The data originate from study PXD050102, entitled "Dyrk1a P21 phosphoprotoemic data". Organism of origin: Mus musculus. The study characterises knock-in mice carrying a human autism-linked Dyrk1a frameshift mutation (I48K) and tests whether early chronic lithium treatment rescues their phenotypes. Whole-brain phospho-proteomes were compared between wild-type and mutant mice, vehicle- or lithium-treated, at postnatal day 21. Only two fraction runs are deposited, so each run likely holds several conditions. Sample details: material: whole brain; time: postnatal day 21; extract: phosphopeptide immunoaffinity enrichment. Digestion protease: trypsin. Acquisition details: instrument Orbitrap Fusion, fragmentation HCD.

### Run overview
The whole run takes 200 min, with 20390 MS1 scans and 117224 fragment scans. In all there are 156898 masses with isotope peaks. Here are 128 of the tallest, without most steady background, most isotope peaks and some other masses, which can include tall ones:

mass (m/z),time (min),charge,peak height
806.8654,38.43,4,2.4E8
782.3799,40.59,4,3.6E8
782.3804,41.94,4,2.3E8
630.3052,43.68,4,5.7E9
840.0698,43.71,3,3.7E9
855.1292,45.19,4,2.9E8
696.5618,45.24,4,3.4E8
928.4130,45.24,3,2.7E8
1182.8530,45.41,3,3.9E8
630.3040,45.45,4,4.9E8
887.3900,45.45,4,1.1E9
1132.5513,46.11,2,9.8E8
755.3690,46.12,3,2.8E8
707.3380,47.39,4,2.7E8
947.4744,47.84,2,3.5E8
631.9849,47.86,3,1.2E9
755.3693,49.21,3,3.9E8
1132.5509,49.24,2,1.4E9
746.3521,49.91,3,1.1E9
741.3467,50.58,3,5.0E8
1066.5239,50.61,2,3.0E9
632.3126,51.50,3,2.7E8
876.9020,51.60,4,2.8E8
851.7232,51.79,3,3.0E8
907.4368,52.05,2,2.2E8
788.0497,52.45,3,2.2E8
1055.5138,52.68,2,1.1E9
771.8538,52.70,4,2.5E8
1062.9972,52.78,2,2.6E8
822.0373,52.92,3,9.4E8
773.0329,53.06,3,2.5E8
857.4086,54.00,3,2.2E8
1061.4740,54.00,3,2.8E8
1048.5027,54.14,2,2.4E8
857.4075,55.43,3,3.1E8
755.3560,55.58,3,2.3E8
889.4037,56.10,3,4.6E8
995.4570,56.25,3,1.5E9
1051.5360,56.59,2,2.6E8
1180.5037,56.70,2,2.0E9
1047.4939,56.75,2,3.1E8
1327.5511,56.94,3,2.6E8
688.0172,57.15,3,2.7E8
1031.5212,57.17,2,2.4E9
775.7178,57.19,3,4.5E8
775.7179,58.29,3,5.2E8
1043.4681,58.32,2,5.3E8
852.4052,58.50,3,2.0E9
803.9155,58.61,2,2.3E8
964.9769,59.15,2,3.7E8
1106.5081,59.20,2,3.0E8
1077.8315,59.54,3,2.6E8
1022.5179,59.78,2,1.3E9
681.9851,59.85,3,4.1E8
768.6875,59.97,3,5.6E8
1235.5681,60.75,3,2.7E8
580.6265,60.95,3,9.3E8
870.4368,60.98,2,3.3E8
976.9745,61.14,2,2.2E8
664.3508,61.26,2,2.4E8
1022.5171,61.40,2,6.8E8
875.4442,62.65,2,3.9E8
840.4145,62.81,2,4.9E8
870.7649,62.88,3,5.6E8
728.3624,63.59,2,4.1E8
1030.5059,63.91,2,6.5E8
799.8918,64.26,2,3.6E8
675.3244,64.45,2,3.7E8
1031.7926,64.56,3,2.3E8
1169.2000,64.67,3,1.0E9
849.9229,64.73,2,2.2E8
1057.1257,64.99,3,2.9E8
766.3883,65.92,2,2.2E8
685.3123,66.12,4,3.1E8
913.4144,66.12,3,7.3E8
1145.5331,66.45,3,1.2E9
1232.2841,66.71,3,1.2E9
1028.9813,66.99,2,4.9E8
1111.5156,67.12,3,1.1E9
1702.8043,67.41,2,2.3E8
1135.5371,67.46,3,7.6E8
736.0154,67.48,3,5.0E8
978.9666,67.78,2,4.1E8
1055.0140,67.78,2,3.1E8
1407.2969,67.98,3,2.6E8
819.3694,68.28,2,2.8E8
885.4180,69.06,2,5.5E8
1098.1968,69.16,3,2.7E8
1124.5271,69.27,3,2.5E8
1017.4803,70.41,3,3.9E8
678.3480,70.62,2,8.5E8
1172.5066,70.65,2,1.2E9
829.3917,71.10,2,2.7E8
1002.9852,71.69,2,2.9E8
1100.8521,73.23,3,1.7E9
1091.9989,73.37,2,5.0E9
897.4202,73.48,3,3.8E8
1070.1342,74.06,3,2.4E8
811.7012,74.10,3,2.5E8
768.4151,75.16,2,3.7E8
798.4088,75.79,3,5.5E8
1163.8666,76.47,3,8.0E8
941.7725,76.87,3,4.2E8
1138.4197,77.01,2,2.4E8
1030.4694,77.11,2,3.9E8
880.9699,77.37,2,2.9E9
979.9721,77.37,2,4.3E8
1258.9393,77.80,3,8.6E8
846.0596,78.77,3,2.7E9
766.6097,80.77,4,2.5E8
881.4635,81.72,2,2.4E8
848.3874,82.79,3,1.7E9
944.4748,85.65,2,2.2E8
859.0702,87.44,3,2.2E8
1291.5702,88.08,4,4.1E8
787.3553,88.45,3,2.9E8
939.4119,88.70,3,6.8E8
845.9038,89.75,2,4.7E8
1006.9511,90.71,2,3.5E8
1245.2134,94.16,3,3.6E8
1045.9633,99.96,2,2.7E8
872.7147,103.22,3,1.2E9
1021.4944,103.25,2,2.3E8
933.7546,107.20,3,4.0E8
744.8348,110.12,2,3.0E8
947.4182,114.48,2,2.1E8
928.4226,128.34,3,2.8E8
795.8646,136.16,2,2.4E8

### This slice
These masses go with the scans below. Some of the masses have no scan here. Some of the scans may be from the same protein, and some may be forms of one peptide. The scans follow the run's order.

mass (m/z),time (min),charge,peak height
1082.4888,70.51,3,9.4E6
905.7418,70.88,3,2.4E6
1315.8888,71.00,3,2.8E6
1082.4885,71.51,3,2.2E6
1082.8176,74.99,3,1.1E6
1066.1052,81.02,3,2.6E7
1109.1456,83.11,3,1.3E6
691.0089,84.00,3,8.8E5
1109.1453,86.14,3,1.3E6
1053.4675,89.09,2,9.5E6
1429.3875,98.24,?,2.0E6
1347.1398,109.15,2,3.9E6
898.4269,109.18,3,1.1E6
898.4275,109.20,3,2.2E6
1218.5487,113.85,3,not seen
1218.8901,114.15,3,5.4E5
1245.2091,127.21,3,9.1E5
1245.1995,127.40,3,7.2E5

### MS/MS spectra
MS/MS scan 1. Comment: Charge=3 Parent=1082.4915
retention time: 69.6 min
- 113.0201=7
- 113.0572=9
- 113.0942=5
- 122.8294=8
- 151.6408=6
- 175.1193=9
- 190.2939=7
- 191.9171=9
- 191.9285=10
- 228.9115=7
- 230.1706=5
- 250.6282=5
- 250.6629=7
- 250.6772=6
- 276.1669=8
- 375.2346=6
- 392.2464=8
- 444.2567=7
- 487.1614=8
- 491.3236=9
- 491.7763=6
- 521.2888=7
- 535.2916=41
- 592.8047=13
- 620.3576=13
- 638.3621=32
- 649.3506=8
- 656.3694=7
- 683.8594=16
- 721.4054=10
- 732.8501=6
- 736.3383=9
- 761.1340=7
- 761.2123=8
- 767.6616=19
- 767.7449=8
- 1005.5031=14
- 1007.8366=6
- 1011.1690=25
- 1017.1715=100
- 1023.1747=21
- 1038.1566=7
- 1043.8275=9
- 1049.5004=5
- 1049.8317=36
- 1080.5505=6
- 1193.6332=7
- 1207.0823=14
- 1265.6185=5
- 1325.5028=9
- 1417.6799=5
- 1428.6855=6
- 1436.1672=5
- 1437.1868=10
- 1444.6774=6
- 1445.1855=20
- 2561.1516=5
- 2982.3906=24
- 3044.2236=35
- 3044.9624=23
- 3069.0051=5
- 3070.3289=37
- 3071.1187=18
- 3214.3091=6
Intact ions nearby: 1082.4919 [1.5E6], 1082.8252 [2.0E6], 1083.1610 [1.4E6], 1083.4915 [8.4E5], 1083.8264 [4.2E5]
Rank 1: (+304.21)-SEVTSQSGLSNSSDS(+79.97)LDSSTRPPS(+79.97)VTR
Estimated confidence: 85%
Lower-ranked matches: something else [15%]
Marked peaks:
y10-H3PO4(2+)	535.2916
prec-H3PO4(3+)	1049.8317
y6-H3PO4	638.3621
y11-H3PO4(2+)	592.8047
b3	620.3576
b4	721.4054
y1	175.1193
y6	736.3383
y2	276.1669
b1	392.2464
y12-H3PO4(2+)	649.3506
y4-H3PO4	444.2567
b9	1193.6332
b2	521.2888
y9-H3PO4(2+)	491.7763
b8	1080.5505
y13-H3PO4(2+)	732.8501
y3	375.2346

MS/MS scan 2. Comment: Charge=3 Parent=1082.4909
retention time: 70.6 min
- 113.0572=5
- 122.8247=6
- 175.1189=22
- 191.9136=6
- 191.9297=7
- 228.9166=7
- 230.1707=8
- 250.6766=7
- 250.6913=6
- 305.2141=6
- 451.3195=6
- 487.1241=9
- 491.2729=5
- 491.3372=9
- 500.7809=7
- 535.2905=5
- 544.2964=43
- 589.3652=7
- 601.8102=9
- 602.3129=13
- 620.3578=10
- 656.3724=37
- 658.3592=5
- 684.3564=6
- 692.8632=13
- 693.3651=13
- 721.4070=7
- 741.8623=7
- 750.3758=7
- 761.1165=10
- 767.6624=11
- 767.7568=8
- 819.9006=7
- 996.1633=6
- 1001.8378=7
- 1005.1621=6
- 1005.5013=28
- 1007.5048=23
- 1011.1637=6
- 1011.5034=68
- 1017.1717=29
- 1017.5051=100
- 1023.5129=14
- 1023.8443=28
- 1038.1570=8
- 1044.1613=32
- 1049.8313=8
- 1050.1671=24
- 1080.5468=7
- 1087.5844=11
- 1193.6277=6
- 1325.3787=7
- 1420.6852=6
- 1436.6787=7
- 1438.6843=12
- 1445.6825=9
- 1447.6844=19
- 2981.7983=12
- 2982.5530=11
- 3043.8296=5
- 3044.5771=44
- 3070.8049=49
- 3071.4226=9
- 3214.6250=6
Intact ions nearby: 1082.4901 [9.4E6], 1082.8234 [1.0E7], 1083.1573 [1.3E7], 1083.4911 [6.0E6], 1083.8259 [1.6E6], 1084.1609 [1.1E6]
Rank 1: (+304.21)-SEVTSQSGLSNSS(+79.97)DS(+79.97)LDSSTRPPSVTR
Estimated confidence: 40%
Lower-ranked matches: (+304.21)-SEVTSQSGLS(+79.97)NSSDS(+79.97)LDSSTRPPSVTR [30%]; (+304.21)-SEVTSQSGLSNS(+79.97)SDS(+79.97)LDSSTRPPSVTR [25%]
The fragments leave the site open.
Marked peaks (first sequence):
y10(2+)	544.2964
y6	656.3724
prec-H3PO4(3+)+i	1050.1671
y1	175.1189
y13-H3PO4(2+)+i	693.3651
y13-H3PO4(2+)	692.8632
y11(2+)+i	602.3129
y10	1087.5844
b3	620.3578
y11(2+)	601.8102
prec-H3PO4(3+)	1049.8313
y14-H3PO4(2+)	750.3758
b4	721.4070
b8	1080.5468
y9(2+)	500.7809
tag ion	305.2141
b9	1193.6277
y10-H2O(2+)	535.2905

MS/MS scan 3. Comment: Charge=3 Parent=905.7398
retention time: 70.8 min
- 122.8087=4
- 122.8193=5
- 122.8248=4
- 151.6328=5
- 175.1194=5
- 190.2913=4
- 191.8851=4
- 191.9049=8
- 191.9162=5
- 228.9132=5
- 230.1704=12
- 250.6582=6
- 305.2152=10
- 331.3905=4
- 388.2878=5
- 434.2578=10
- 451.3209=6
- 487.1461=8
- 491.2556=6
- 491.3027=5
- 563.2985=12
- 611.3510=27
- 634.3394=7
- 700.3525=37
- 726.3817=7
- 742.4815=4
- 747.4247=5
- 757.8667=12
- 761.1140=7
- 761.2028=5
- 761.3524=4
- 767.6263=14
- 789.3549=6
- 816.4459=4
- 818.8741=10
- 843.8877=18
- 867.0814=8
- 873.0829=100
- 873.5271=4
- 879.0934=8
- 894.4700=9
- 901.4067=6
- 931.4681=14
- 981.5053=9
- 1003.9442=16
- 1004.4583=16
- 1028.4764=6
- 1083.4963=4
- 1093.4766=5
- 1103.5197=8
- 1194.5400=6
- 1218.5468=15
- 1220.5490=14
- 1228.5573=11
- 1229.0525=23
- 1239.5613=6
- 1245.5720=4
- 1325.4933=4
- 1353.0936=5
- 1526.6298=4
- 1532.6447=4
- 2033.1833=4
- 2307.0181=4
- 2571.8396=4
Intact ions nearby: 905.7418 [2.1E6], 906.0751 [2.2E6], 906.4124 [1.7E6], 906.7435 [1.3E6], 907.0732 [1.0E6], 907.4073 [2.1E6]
Rank 1: (+304.21)-EEALS(+79.97)DGDDFRDSPADC(+57.02)K(+304.21)
Estimated confidence: 99%
Lower-ranked matches: none in contention
Marked peaks:
prec-H3PO4(3+)	873.0829
y9(2+)	700.3525
y2	611.3510
y12(2+)	843.8877
b16-H3PO4(2+)	1003.9442
b9-H3PO4	1218.5468
b6-H3PO4	931.4681
b2	563.2985
y10(2+)	757.8667
b1	434.2578
tag ion	305.2152
b12-H3PO4(2+)	818.8741
y6	981.5053
y5	894.4700
b8-H3PO4	1103.5197
b3	634.3394
y3	726.3817
y1	451.3209
y13(2+)	901.4067
y6(2+)	491.2556
b4	747.4247
b5-H3PO4	816.4459
b11-H3PO4(2+)	761.3524

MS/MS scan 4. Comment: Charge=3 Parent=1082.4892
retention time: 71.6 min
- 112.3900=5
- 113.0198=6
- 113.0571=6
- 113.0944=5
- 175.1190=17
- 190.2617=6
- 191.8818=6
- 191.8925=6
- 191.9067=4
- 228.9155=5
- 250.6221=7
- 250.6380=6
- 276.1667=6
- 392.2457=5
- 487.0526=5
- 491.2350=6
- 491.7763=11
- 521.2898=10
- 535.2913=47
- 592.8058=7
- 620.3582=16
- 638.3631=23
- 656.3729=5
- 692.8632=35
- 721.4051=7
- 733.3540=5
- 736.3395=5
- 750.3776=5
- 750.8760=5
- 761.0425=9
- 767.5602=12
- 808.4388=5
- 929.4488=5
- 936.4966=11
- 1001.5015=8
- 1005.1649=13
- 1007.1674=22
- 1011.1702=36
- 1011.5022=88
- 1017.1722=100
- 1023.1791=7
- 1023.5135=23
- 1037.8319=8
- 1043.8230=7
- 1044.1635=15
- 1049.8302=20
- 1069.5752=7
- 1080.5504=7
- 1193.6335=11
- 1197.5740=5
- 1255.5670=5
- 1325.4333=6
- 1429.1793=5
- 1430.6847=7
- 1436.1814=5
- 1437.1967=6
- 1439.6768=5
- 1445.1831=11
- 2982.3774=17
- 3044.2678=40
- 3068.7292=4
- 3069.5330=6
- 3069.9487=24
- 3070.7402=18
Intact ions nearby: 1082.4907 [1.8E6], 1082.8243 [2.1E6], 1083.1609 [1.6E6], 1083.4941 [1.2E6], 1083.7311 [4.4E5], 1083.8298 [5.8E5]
Rank 1: (+304.21)-SEVTSQSGLSNSS(+79.97)DSLDSSTRPPS(+79.97)VTR
Estimated confidence: 35%
Lower-ranked matches: (+304.21)-SEVTSQSGLS(+79.97)NSSDSLDSSTRPPS(+79.97)VTR [20%]; (+304.21)-SEVTSQSGLSNS(+79.97)SDSLDSSTRPPS(+79.97)VTR [20%]; (+304.21)-SEVTSQSGLSNSS(+79.97)DSLDSS(+79.97)TRPPSVTR [5%]; something else [20%]
The fragments leave the site open.
Marked peaks (first sequence):
y10-H3PO4(2+)	535.2913
y13-H3PO4(2+)	692.8632
y6-H3PO4	638.3631
prec-H3PO4(3+)	1049.8302
y1	175.1190
b3	620.3582
b9	1193.6335
b6	936.4966
y9-H3PO4(2+)	491.7763
b2	521.2898
y11-H3PO4(2+)	592.8058
b8	1080.5504
b4	721.4051
y10-H3PO4	1069.5752
y2	276.1667
y6	736.3395
y14-H3PO4(2+)+i	750.8760
b1	392.2457
b21(2+)	1255.5670
b5	808.4388
y14-H3PO4(2+)	750.3776

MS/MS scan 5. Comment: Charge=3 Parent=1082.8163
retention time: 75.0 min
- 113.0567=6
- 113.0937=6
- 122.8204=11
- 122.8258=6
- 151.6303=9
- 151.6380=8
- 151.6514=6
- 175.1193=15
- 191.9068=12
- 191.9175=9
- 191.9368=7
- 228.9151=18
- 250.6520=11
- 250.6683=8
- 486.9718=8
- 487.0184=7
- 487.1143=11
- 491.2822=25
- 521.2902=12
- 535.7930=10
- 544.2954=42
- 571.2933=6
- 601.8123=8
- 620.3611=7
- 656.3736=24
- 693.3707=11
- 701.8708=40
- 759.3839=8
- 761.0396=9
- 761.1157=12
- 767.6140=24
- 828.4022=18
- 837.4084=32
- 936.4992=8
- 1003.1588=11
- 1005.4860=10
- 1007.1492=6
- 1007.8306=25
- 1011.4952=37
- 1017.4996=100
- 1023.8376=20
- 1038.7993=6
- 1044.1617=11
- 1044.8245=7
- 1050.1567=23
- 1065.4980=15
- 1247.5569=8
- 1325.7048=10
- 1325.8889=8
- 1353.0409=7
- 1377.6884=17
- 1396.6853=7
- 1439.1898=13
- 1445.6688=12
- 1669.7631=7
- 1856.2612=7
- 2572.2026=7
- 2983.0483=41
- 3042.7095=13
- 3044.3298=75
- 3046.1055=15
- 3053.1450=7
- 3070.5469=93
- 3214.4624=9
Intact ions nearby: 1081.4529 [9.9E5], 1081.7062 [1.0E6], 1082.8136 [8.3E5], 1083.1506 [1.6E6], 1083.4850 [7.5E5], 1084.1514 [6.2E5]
Rank 1: (+304.21)-SEVTSQS(+79.97)GLSNSS(+79.97)DSLDSSTRPPSVTR as its M+1 isotope
Estimated confidence: 40%
Lower-ranked matches: (+304.21)-SEVTSQS(+79.97)GLSNS(+79.97)SDSLDSSTRPPSVTR as its M+1 isotope [30%]; something else [30%]
The fragments leave the site open.
Marked peaks (first sequence):
y10(2+)	544.2954
y13(2+)	701.8708
y16-H3PO4(2+)	837.4084
y6	656.3736
y1	175.1193
b2	521.2902
y14(2+)	759.3839
y11(2+)	601.8123
b6	936.4992
b3	620.3611

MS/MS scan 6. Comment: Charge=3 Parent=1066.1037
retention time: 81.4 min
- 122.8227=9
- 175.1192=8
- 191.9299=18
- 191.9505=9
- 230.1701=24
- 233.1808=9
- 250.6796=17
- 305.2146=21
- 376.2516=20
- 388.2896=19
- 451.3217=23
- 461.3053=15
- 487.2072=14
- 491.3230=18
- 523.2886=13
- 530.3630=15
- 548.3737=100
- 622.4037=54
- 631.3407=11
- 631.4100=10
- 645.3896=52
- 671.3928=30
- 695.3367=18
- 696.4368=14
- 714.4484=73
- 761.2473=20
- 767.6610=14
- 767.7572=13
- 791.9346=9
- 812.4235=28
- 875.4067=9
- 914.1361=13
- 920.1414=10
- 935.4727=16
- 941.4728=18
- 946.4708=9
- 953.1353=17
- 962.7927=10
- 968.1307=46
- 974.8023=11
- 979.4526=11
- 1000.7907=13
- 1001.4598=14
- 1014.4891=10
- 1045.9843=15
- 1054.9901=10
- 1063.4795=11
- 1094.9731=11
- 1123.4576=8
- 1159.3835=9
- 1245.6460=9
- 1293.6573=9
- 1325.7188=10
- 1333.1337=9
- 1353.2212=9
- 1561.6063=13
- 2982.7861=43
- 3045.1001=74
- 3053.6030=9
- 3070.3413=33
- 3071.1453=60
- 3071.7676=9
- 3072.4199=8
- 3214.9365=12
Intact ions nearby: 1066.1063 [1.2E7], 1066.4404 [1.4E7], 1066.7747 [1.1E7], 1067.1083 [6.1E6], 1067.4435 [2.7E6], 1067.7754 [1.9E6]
Rank 1: (+304.21)-AM(+15.99)GDEDS(+79.97)DES(+79.97)GGGS(+79.97)PK(+304.21)PS(+79.97)PK(+304.21)
Estimated confidence: 80%
Lower-ranked matches: something else [20%]
Marked peaks:
y2	548.3737
y4-H3PO4	714.4484
y6-H3PO4(2+)	622.4037
y6(2+)	671.3928
y4	812.4235
y1	451.3217
tag ion	305.2146
b1	376.2516
b4	695.3367
y2-H2O	530.3630
b2	523.2886
b4-CH4SO	631.3407
b6-CH4SO	875.4067
b8-H3PO4	1123.4576

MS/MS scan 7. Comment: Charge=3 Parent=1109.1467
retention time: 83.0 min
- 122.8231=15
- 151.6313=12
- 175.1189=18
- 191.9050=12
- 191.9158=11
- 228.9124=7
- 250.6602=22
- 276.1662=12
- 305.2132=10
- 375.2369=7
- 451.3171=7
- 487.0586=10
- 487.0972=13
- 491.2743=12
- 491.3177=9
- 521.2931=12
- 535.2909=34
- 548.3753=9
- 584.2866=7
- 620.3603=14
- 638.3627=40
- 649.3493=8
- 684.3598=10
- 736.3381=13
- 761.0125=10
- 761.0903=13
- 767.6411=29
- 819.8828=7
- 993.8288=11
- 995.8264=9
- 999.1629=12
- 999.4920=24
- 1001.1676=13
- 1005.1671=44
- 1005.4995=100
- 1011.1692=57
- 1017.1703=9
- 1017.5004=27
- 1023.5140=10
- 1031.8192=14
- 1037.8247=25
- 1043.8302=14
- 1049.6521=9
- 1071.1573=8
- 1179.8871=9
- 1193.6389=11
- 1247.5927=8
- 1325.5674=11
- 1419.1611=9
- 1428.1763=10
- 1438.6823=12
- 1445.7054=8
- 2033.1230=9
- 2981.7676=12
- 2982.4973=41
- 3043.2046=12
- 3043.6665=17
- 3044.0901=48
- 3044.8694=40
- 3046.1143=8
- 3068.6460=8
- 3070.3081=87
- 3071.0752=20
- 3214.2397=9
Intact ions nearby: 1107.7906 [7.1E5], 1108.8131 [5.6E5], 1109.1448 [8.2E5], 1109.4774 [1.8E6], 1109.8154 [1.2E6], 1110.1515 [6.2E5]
Rank 1: (+304.21)-SEVTSQSGLSNS(+79.97)SDS(+79.97)LDSSTRPPS(+79.97)VTR
Estimated confidence: 10%
Lower-ranked matches: (+304.21)-SEVTSQSGLS(+79.97)NSSDS(+79.97)LDSSTRPPS(+79.97)VTR [10%]; (+304.21)-SEVT(+79.97)SQSGLS(+79.97)NSSDSLDSSTRPPS(+79.97)VTR [10%]; (+304.21)-SEVT(+79.97)SQSGLSNS(+79.97)SDSLDSSTRPPS(+79.97)VTR [10%]; something else [60%]
The fragments leave the site open.
Marked peaks (first sequence):
b7-H2O	1005.4995
y6-H3PO4	638.3627
y10-H3PO4(2+)	535.2909
y1	175.1189
b3	620.3603
y6	736.3381
y2	276.1662
b2	521.2931
b9	1193.6389
tag ion	305.2132
b7	1023.5140
y12-H3PO4(2+)	649.3493
y3	375.2369
y10(2+)	584.2866

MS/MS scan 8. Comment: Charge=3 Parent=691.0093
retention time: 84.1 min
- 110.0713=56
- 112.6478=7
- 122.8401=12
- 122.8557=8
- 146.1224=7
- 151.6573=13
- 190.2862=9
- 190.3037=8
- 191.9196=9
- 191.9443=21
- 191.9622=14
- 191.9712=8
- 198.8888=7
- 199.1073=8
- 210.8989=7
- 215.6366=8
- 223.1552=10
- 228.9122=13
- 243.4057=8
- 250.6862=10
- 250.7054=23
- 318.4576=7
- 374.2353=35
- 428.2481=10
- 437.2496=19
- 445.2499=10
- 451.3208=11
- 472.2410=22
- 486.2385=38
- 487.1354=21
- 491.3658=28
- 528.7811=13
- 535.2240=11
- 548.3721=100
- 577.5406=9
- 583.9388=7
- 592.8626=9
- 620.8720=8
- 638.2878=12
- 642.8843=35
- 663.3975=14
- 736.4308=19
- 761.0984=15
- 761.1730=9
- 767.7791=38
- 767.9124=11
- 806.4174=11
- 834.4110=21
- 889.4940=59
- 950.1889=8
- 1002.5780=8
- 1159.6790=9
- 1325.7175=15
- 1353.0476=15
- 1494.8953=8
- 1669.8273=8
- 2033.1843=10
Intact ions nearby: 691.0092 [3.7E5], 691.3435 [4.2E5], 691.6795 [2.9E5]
Rank 1: (+304.21)-S(+79.97)PS(+79.97)PVHLPEDPK(+304.21)
Estimated confidence: 99%
Lower-ranked matches: none in contention
Marked peaks:
y2	548.3721
y5	889.4940
H immonium	110.0713
b6-H3PO4(2+)	486.2385
b5-H3PO4	834.4110
y3	663.3975
b3-H3PO4	638.2878
y1	451.3208
b6(2+)	535.2240
y5(2+)	445.2499
y6	1002.5780

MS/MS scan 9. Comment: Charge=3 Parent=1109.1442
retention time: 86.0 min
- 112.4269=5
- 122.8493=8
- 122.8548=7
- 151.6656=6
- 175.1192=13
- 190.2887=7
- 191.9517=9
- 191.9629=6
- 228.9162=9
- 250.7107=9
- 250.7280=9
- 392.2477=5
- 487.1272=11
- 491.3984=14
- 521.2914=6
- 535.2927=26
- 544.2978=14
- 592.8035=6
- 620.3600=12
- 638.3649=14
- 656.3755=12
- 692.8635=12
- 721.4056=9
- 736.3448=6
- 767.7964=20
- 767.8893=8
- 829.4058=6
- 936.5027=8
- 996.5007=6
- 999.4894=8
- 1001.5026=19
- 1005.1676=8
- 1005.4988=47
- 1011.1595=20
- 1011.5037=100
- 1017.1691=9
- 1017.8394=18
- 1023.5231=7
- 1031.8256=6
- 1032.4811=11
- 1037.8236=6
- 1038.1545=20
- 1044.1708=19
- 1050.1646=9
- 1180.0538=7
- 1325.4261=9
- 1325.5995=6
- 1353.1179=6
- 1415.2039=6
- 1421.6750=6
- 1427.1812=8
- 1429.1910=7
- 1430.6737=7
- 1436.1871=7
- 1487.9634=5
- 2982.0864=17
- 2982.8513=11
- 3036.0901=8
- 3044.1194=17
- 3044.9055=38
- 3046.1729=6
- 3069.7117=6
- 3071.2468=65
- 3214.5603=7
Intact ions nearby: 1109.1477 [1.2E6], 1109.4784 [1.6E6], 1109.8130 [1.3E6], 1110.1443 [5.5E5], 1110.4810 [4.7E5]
Rank 1: (+304.21)-SEVTSQSGLS(+79.97)NSS(+79.97)DSLDSSTRPPS(+79.97)VTR
Estimated confidence: 15%
Lower-ranked matches: (+304.21)-SEVTSQSGLS(+79.97)NS(+79.97)SDSLDSSTRPPS(+79.97)VTR [10%]; (+304.21)-SEVTSQSGLSNS(+79.97)S(+79.97)DSLDSSTRPPS(+79.97)VTR [10%]; (+304.21)-SEVTSQSGLS(+79.97)NSS(+79.97)DSLDSSTRPPSVT(+79.97)R [10%]; something else [55%]
The fragments leave the site open.
Marked peaks (first sequence):
y10-H3PO4(2+)	535.2927
y6-H3PO4	638.3649
y1	175.1192
y13-H3PO4(2+)	692.8635
b3	620.3600
b4	721.4056
b6	936.5027
b7	1023.5231
y11-H3PO4(2+)	592.8035
b2	521.2914
y6	736.3448
b1	392.2477

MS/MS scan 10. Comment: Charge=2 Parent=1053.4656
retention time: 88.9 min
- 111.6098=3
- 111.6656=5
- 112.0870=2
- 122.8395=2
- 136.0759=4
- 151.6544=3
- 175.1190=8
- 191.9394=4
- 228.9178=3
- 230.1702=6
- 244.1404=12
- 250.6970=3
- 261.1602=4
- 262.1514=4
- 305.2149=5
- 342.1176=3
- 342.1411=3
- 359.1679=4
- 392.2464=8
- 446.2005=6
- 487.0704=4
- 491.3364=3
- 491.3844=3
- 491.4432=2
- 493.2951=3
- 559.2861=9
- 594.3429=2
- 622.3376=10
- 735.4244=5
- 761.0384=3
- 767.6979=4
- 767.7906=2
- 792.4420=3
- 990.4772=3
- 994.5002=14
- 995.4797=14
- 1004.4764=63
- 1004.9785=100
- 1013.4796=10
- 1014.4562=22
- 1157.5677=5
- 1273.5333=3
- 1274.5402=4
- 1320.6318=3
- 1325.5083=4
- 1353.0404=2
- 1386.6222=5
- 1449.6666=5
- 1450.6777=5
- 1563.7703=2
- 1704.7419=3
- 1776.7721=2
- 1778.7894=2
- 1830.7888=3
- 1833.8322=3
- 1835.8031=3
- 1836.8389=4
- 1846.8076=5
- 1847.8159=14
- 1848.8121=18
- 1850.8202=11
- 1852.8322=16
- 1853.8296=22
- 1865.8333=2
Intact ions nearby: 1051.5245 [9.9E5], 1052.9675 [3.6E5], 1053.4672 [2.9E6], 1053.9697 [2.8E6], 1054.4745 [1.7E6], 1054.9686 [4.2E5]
Rank 1: (+304.21)-STELGSDYYELSDS(+79.97)R
Estimated confidence: 98%
Lower-ranked matches: none in contention
Marked peaks:
prec-H3PO4(2+)+i	1004.9785
prec-H3PO4(2+)	1004.4764
y8-H3PO4	1014.4562
b7	994.5002
y2-H3PO4	244.1404
b3	622.3376
y5-H3PO4	559.2861
b1	392.2464
y1	175.1190
y4-H3PO4	446.2005
b4	735.4244
b10+i	1450.6777
b10	1449.6666
y12-H3PO4	1386.6222
tag ion	305.2149
b8	1157.5677
y11-H3PO4+i	1274.5402
Y immonium	136.0759
y3-H3PO4	359.1679
b9	1320.6318
b5	792.4420
b2	493.2951
y11-H3PO4	1273.5333
b14-H3PO4	1833.8322
y2	342.1176
a3	594.3429
R-NH3 immonium	112.0870

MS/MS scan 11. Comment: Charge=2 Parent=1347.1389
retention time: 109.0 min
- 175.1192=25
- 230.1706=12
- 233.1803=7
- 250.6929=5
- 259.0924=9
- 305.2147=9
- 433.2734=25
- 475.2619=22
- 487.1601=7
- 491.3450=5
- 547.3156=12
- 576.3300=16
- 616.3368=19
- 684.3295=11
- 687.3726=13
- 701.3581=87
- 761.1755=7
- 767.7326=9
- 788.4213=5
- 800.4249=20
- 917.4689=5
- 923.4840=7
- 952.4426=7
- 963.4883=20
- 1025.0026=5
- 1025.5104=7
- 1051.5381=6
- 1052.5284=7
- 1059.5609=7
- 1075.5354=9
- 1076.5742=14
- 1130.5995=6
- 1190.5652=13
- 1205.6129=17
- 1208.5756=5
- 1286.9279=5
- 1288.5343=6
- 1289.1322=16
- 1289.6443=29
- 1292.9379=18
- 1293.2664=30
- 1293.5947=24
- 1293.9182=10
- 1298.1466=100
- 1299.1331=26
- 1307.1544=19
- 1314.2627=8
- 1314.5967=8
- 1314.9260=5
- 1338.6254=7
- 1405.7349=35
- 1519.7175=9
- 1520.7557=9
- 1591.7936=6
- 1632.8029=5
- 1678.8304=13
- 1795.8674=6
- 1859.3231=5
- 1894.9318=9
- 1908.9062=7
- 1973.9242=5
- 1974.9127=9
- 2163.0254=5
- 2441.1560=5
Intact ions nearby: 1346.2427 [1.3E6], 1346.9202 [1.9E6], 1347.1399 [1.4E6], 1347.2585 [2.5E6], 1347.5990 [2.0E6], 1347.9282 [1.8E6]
Rank 1: (+304.21)-QNS(+79.97)ATESADSIEIYVPEAQTR
Estimated confidence: 95%
Lower-ranked matches: none in contention
Marked peaks:
prec-H3PO4(2+)	1298.1466
y6	701.3581
y12	1405.7349
b1	433.2734
y1	175.1192
y4	475.2619
y7	800.4249
y8	963.4883
b3-H3PO4	616.3368
y10	1205.6129
y9	1076.5742
b9-H3PO4	1190.5652
b4-H3PO4	687.3726
y15	1678.8304
b2	547.3156
y6-NH3	684.3295
b15-H3PO4	1894.9318
b12-H3PO4	1519.7175
b8-H3PO4	1075.5354
y13	1520.7557
tag ion	305.2147
b15-H2O	1974.9127
prec-NH3(2+)	1338.6254
y17	1908.9062
b14-H3PO4	1795.8674
b9	1288.5343
y14	1591.7936
y20-H3PO4	2163.0254
b6-H3PO4	917.4689
b13-H3PO4	1632.8029
b5-H3PO4	788.4213

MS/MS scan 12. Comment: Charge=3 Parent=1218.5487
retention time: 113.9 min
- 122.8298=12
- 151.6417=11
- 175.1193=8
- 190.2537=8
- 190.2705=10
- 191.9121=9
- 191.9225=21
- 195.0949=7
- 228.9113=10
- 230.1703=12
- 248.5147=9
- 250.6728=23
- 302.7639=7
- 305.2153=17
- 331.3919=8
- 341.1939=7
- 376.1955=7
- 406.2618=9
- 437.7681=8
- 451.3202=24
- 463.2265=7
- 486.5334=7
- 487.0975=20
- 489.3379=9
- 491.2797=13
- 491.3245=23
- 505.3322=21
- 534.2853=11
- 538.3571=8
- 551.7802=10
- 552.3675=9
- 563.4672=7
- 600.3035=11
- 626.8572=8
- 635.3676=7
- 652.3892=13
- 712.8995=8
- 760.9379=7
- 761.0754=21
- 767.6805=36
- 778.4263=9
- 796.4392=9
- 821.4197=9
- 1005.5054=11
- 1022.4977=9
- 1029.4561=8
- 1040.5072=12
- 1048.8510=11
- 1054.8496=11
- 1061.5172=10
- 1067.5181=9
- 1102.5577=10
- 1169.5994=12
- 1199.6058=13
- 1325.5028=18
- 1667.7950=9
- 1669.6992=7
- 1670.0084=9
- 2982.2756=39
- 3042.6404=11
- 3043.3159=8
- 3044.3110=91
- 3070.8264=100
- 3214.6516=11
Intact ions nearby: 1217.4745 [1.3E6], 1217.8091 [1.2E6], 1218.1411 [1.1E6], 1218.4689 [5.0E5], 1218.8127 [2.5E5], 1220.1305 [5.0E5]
Rank 1: (+304.21)-AIQAGC(+57.02)S(+79.97)QEEDSVSLQSLS(+79.97)PPPSTGSLSNSR
Estimated confidence: 40%
Lower-ranked matches: (+304.21)-AIQAGC(+57.02)S(+79.97)QEEDSVSLQS(+79.97)LSPPPSTGSLSNSR [15%]; (+304.21)-AIQAGC(+57.02)S(+79.97)QEEDSVS(+79.97)LQSLSPPPSTGSLSNSR [10%]; (+304.21)-AIQAGC(+57.02)S(+79.97)QEEDS(+79.97)VSLQSLSPPPSTGSLSNSR [10%]; something else [25%]
The fragments leave the site open.
Marked peaks (first sequence):
tag ion	305.2153
y12	1199.6058
y12(2+)	600.3035
y10	1005.5054
y11	1102.5577
y11(2+)	551.7802
b2	489.3379
y8	821.4197
y1	175.1193
y4	463.2265
y3	376.1955

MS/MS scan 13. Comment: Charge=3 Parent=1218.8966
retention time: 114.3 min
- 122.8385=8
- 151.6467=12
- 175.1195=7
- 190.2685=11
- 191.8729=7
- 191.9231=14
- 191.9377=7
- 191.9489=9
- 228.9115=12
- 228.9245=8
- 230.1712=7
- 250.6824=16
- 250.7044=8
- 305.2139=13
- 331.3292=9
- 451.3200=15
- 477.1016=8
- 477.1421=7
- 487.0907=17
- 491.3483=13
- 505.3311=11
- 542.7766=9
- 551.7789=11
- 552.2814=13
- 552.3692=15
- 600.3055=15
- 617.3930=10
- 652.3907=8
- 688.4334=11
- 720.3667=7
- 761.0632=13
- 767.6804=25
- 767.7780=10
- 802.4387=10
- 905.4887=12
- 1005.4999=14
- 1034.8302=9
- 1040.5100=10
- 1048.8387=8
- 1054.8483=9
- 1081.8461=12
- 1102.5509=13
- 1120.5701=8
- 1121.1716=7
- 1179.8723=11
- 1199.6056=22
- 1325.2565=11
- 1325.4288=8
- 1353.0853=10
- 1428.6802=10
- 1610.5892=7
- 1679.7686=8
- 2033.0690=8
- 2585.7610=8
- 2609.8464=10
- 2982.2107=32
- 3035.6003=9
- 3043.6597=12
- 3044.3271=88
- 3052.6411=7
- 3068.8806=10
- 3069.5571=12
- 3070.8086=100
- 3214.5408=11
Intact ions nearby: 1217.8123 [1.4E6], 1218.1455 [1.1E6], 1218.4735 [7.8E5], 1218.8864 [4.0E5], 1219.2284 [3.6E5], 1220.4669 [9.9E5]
Rank 1: (+304.21)-AIQAGC(+57.02)SQEEDSVSLQS(+79.97)LS(+79.97)PPPSTGSLSNSR as its M+1 isotope
Estimated confidence: 30%
Lower-ranked matches: (+304.21)-AIQAGC(+57.02)SQEEDSVS(+79.97)LQSLS(+79.97)PPPSTGSLSNSR as its M+1 isotope [20%]; (+304.21)-AIQAGC(+57.02)SQEEDS(+79.97)VSLQSLS(+79.97)PPPSTGSLSNSR as its M+1 isotope [15%]; (+304.21)-AIQAGC(+57.02)SQEEDSVS(+79.97)LQS(+79.97)LSPPPSTGSLSNSR as its M+1 isotope [5%]; something else [30%]
The fragments leave the site open.
Marked peaks (first sequence):
y12	1199.6056
y12(2+)	600.3055
y10	1005.4999
y11(2+)+i	552.2814
tag ion	305.2139
y11	1102.5509
b6	905.4887
y11(2+)	551.7789
b4	688.4334
b3	617.3930
y11-H2O(2+)	542.7766
b8	1120.5701
y1	175.1195
y7	720.3667

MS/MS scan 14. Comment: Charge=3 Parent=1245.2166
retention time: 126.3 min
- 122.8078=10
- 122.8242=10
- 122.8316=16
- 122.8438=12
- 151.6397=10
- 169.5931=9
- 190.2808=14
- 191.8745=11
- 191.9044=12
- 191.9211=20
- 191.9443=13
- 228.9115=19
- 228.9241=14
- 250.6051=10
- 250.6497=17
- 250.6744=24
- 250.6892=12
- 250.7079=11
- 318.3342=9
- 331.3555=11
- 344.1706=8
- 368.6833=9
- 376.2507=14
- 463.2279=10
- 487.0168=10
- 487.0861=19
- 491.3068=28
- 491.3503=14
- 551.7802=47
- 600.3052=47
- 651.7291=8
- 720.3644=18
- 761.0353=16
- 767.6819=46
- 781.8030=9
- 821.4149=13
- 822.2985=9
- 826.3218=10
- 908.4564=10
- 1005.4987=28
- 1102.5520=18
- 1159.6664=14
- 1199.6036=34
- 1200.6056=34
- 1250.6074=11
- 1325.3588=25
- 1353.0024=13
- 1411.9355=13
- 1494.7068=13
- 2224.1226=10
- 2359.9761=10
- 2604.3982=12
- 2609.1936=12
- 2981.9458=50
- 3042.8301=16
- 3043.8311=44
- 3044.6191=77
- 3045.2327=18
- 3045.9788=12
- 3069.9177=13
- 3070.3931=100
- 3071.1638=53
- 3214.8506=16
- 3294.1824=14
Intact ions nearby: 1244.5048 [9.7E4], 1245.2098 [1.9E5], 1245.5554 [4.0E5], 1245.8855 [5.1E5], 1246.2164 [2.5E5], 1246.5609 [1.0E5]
Rank 1: (+304.21)-AIQAGC(+57.02)S(+79.97)QEEDSVSLQS(+79.97)LS(+79.97)PPPSTGSLSNSR
Estimated confidence: 25%
Lower-ranked matches: (+304.21)-AIQAGC(+57.02)S(+79.97)QEEDSVS(+79.97)LQSLS(+79.97)PPPSTGSLSNSR [20%]; (+304.21)-AIQAGC(+57.02)S(+79.97)QEEDS(+79.97)VSLQSLS(+79.97)PPPSTGSLSNSR [20%]; (+304.21)-AIQAGC(+57.02)S(+79.97)QEEDSVS(+79.97)LQS(+79.97)LSPPPSTGSLSNSR [5%]; something else [30%]
The fragments leave the site open.
Marked peaks (first sequence):
y11(2+)	551.7802
y12(2+)	600.3052
y12+i	1200.6056
y12	1199.6036
y10	1005.4987
y7	720.3644
y11	1102.5520
b1	376.2507
y8	821.4149
y4	463.2279

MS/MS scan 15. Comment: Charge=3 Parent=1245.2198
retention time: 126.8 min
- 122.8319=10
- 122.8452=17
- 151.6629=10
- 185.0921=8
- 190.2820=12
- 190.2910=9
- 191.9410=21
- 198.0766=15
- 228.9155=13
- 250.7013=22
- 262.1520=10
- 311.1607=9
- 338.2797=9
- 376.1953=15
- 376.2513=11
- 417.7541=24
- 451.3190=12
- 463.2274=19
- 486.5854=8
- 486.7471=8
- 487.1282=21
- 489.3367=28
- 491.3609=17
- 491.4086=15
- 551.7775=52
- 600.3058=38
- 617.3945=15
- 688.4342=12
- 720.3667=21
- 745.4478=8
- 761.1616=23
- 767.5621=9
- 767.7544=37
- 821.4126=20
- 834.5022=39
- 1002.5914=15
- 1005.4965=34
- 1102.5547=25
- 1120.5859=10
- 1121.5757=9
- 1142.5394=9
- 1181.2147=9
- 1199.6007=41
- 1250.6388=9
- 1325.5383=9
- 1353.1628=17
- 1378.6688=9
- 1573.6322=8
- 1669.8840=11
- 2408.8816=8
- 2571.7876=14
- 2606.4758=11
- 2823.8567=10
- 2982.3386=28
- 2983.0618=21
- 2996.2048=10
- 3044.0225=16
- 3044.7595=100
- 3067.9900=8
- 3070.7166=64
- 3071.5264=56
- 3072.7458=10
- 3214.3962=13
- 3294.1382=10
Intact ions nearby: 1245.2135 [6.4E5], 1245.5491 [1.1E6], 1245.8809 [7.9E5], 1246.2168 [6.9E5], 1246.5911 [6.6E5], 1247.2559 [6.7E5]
Rank 1: (+304.21)-AIQAGC(+57.02)SQEEDS(+79.97)VSLQS(+79.97)LS(+79.97)PPPSTGSLSNSR
Estimated confidence: 30%
Lower-ranked matches: (+304.21)-AIQAGC(+57.02)SQEEDS(+79.97)VS(+79.97)LQSLS(+79.97)PPPSTGSLSNSR [20%]; (+304.21)-AIQAGC(+57.02)SQEEDSVS(+79.97)LQS(+79.97)LS(+79.97)PPPSTGSLSNSR [15%]; (+304.21)-AIQAGC(+57.02)SQEEDS(+79.97)VS(+79.97)LQS(+79.97)LSPPPSTGSLSNSR [10%]; something else [25%]
The fragments leave the site open.
Marked peaks (first sequence):
y11(2+)	551.7775
y12	1199.6007
y12(2+)	600.3058
y10	1005.4965
b2	489.3367
y11	1102.5547
y7	720.3667
y8	821.4126
y4	463.2274
b3	617.3945
y3	376.1953
b4	688.4342
b1	376.2513
b8	1120.5859
y2	262.1520
b10	1378.6688
b5	745.4478

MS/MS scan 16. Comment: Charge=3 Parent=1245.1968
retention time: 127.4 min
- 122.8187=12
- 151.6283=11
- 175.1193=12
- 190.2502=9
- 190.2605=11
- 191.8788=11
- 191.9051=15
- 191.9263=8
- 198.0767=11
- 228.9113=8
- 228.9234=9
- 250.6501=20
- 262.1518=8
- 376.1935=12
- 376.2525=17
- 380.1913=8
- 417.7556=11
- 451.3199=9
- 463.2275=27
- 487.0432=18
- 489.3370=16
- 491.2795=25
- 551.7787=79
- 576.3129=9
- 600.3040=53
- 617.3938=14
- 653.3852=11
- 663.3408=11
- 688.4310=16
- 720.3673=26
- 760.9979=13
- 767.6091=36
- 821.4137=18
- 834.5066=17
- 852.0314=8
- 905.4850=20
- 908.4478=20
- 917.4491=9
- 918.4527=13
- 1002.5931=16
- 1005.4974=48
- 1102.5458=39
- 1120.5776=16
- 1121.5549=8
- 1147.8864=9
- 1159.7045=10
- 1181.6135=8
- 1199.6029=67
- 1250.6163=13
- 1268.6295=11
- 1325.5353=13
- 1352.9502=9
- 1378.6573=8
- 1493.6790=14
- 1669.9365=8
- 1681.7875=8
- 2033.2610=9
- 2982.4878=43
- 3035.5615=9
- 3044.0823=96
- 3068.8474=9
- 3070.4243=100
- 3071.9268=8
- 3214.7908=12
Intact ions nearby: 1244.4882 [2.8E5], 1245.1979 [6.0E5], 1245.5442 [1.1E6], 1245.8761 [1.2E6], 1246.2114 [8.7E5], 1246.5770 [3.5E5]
Rank 1: (+304.21)-AIQAGC(+57.02)SQEEDS(+79.97)VSLQS(+79.97)LS(+79.97)PPPSTGSLSNSR
Estimated confidence: 35%
Lower-ranked matches: (+304.21)-AIQAGC(+57.02)SQEEDSVS(+79.97)LQS(+79.97)LS(+79.97)PPPSTGSLSNSR [35%]; (+304.21)-AIQAGC(+57.02)SQEEDS(+79.97)VS(+79.97)LQSLS(+79.97)PPPSTGSLSNSR [25%]
The fragments leave the site open.
Marked peaks (first sequence):
y11(2+)	551.7787
y12	1199.6029
y12(2+)	600.3040
y10	1005.4974
y11	1102.5458
y4	463.2275
y7	720.3673
b6	905.4850
y9	908.4478
y8	821.4137
b1	376.2525
b4	688.4310
b8	1120.5776
b2	489.3370
b3	617.3938
b11	1493.6790
y1	175.1193
y3	376.1935
y13-H3PO4	1268.6295
y6	663.3408
y5	576.3129
y2	262.1518
b10	1378.6573

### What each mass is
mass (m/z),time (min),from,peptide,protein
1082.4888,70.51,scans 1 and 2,(+304.21)-SEVTSQSGLSNSSDS(+79.97)LDSSTRPPS(+79.97)VTR,Dlgap4
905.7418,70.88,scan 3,(+304.21)-EEALS(+79.97)DGDDFRDSPADC(+57.02)K(+304.21),Xpc
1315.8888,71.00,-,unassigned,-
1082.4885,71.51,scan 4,(+304.21)-SEVTSQSGLSNSS(+79.97)DSLDSSTRPPS(+79.97)VTR (only a guess),"Dlgap4, if the peptide is right"
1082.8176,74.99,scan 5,(+304.21)-SEVTSQS(+79.97)GLSNSS(+79.97)DSLDSSTRPPSVTR as its M+1 isotope (only a guess),"Dlgap4, if the peptide is right"
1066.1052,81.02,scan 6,(+304.21)-AM(+15.99)GDEDS(+79.97)DES(+79.97)GGGS(+79.97)PK(+304.21)PS(+79.97)PK(+304.21) (uncertain),"Dlgap4, if the peptide is right"
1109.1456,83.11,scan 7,(+304.21)-SEVTSQSGLSNS(+79.97)SDS(+79.97)LDSSTRPPS(+79.97)VTR (only a guess),"Dlgap4, if the peptide is right"
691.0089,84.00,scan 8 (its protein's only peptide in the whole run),(+304.21)-S(+79.97)PS(+79.97)PVHLPEDPK(+304.21),Larp4b (rests on one peptide)
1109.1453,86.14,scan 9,(+304.21)-SEVTSQSGLS(+79.97)NSS(+79.97)DSLDSSTRPPS(+79.97)VTR (only a guess),"Dlgap4, if the peptide is right"
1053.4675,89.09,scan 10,(+304.21)-STELGSDYYELSDS(+79.97)R,Map2
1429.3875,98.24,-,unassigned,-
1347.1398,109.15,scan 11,(+304.21)-QNS(+79.97)ATESADSIEIYVPEAQTR,Dlgap4
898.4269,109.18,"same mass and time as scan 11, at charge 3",(+304.21)-QNS(+79.97)ATESADSIEIYVPEAQTR,Dlgap4
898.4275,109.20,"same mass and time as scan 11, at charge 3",(+304.21)-QNS(+79.97)ATESADSIEIYVPEAQTR,Dlgap4
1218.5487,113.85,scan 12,(+304.21)-AIQAGC(+57.02)S(+79.97)QEEDSVSLQSLS(+79.97)PPPSTGSLSNSR (only a guess),"Dlgap4, if the peptide is right"
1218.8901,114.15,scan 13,(+304.21)-AIQAGC(+57.02)SQEEDSVSLQS(+79.97)LS(+79.97)PPPSTGSLSNSR as its M+1 isotope (only a guess),"Dlgap4, if the peptide is right"
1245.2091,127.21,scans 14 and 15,(+304.21)-AIQAGC(+57.02)SQEEDS(+79.97)VSLQS(+79.97)LS(+79.97)PPPSTGSLSNSR (only a guess),"Dlgap4, if the peptide is right"
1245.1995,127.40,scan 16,(+304.21)-AIQAGC(+57.02)SQEEDS(+79.97)VSLQS(+79.97)LS(+79.97)PPPSTGSLSNSR (site uncertain),Dlgap4

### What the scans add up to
- Scans 1, 2, 11 and 16: 3 peptides of Disks large-associated protein 4 (Dlgap4, B1AZP2). These scans cover residues 516-546, 597-623 and 971-991 of its 992 residues. Scans 4, 5, 6, 7, 9, 12, 13, 14 and 15 may belong here too.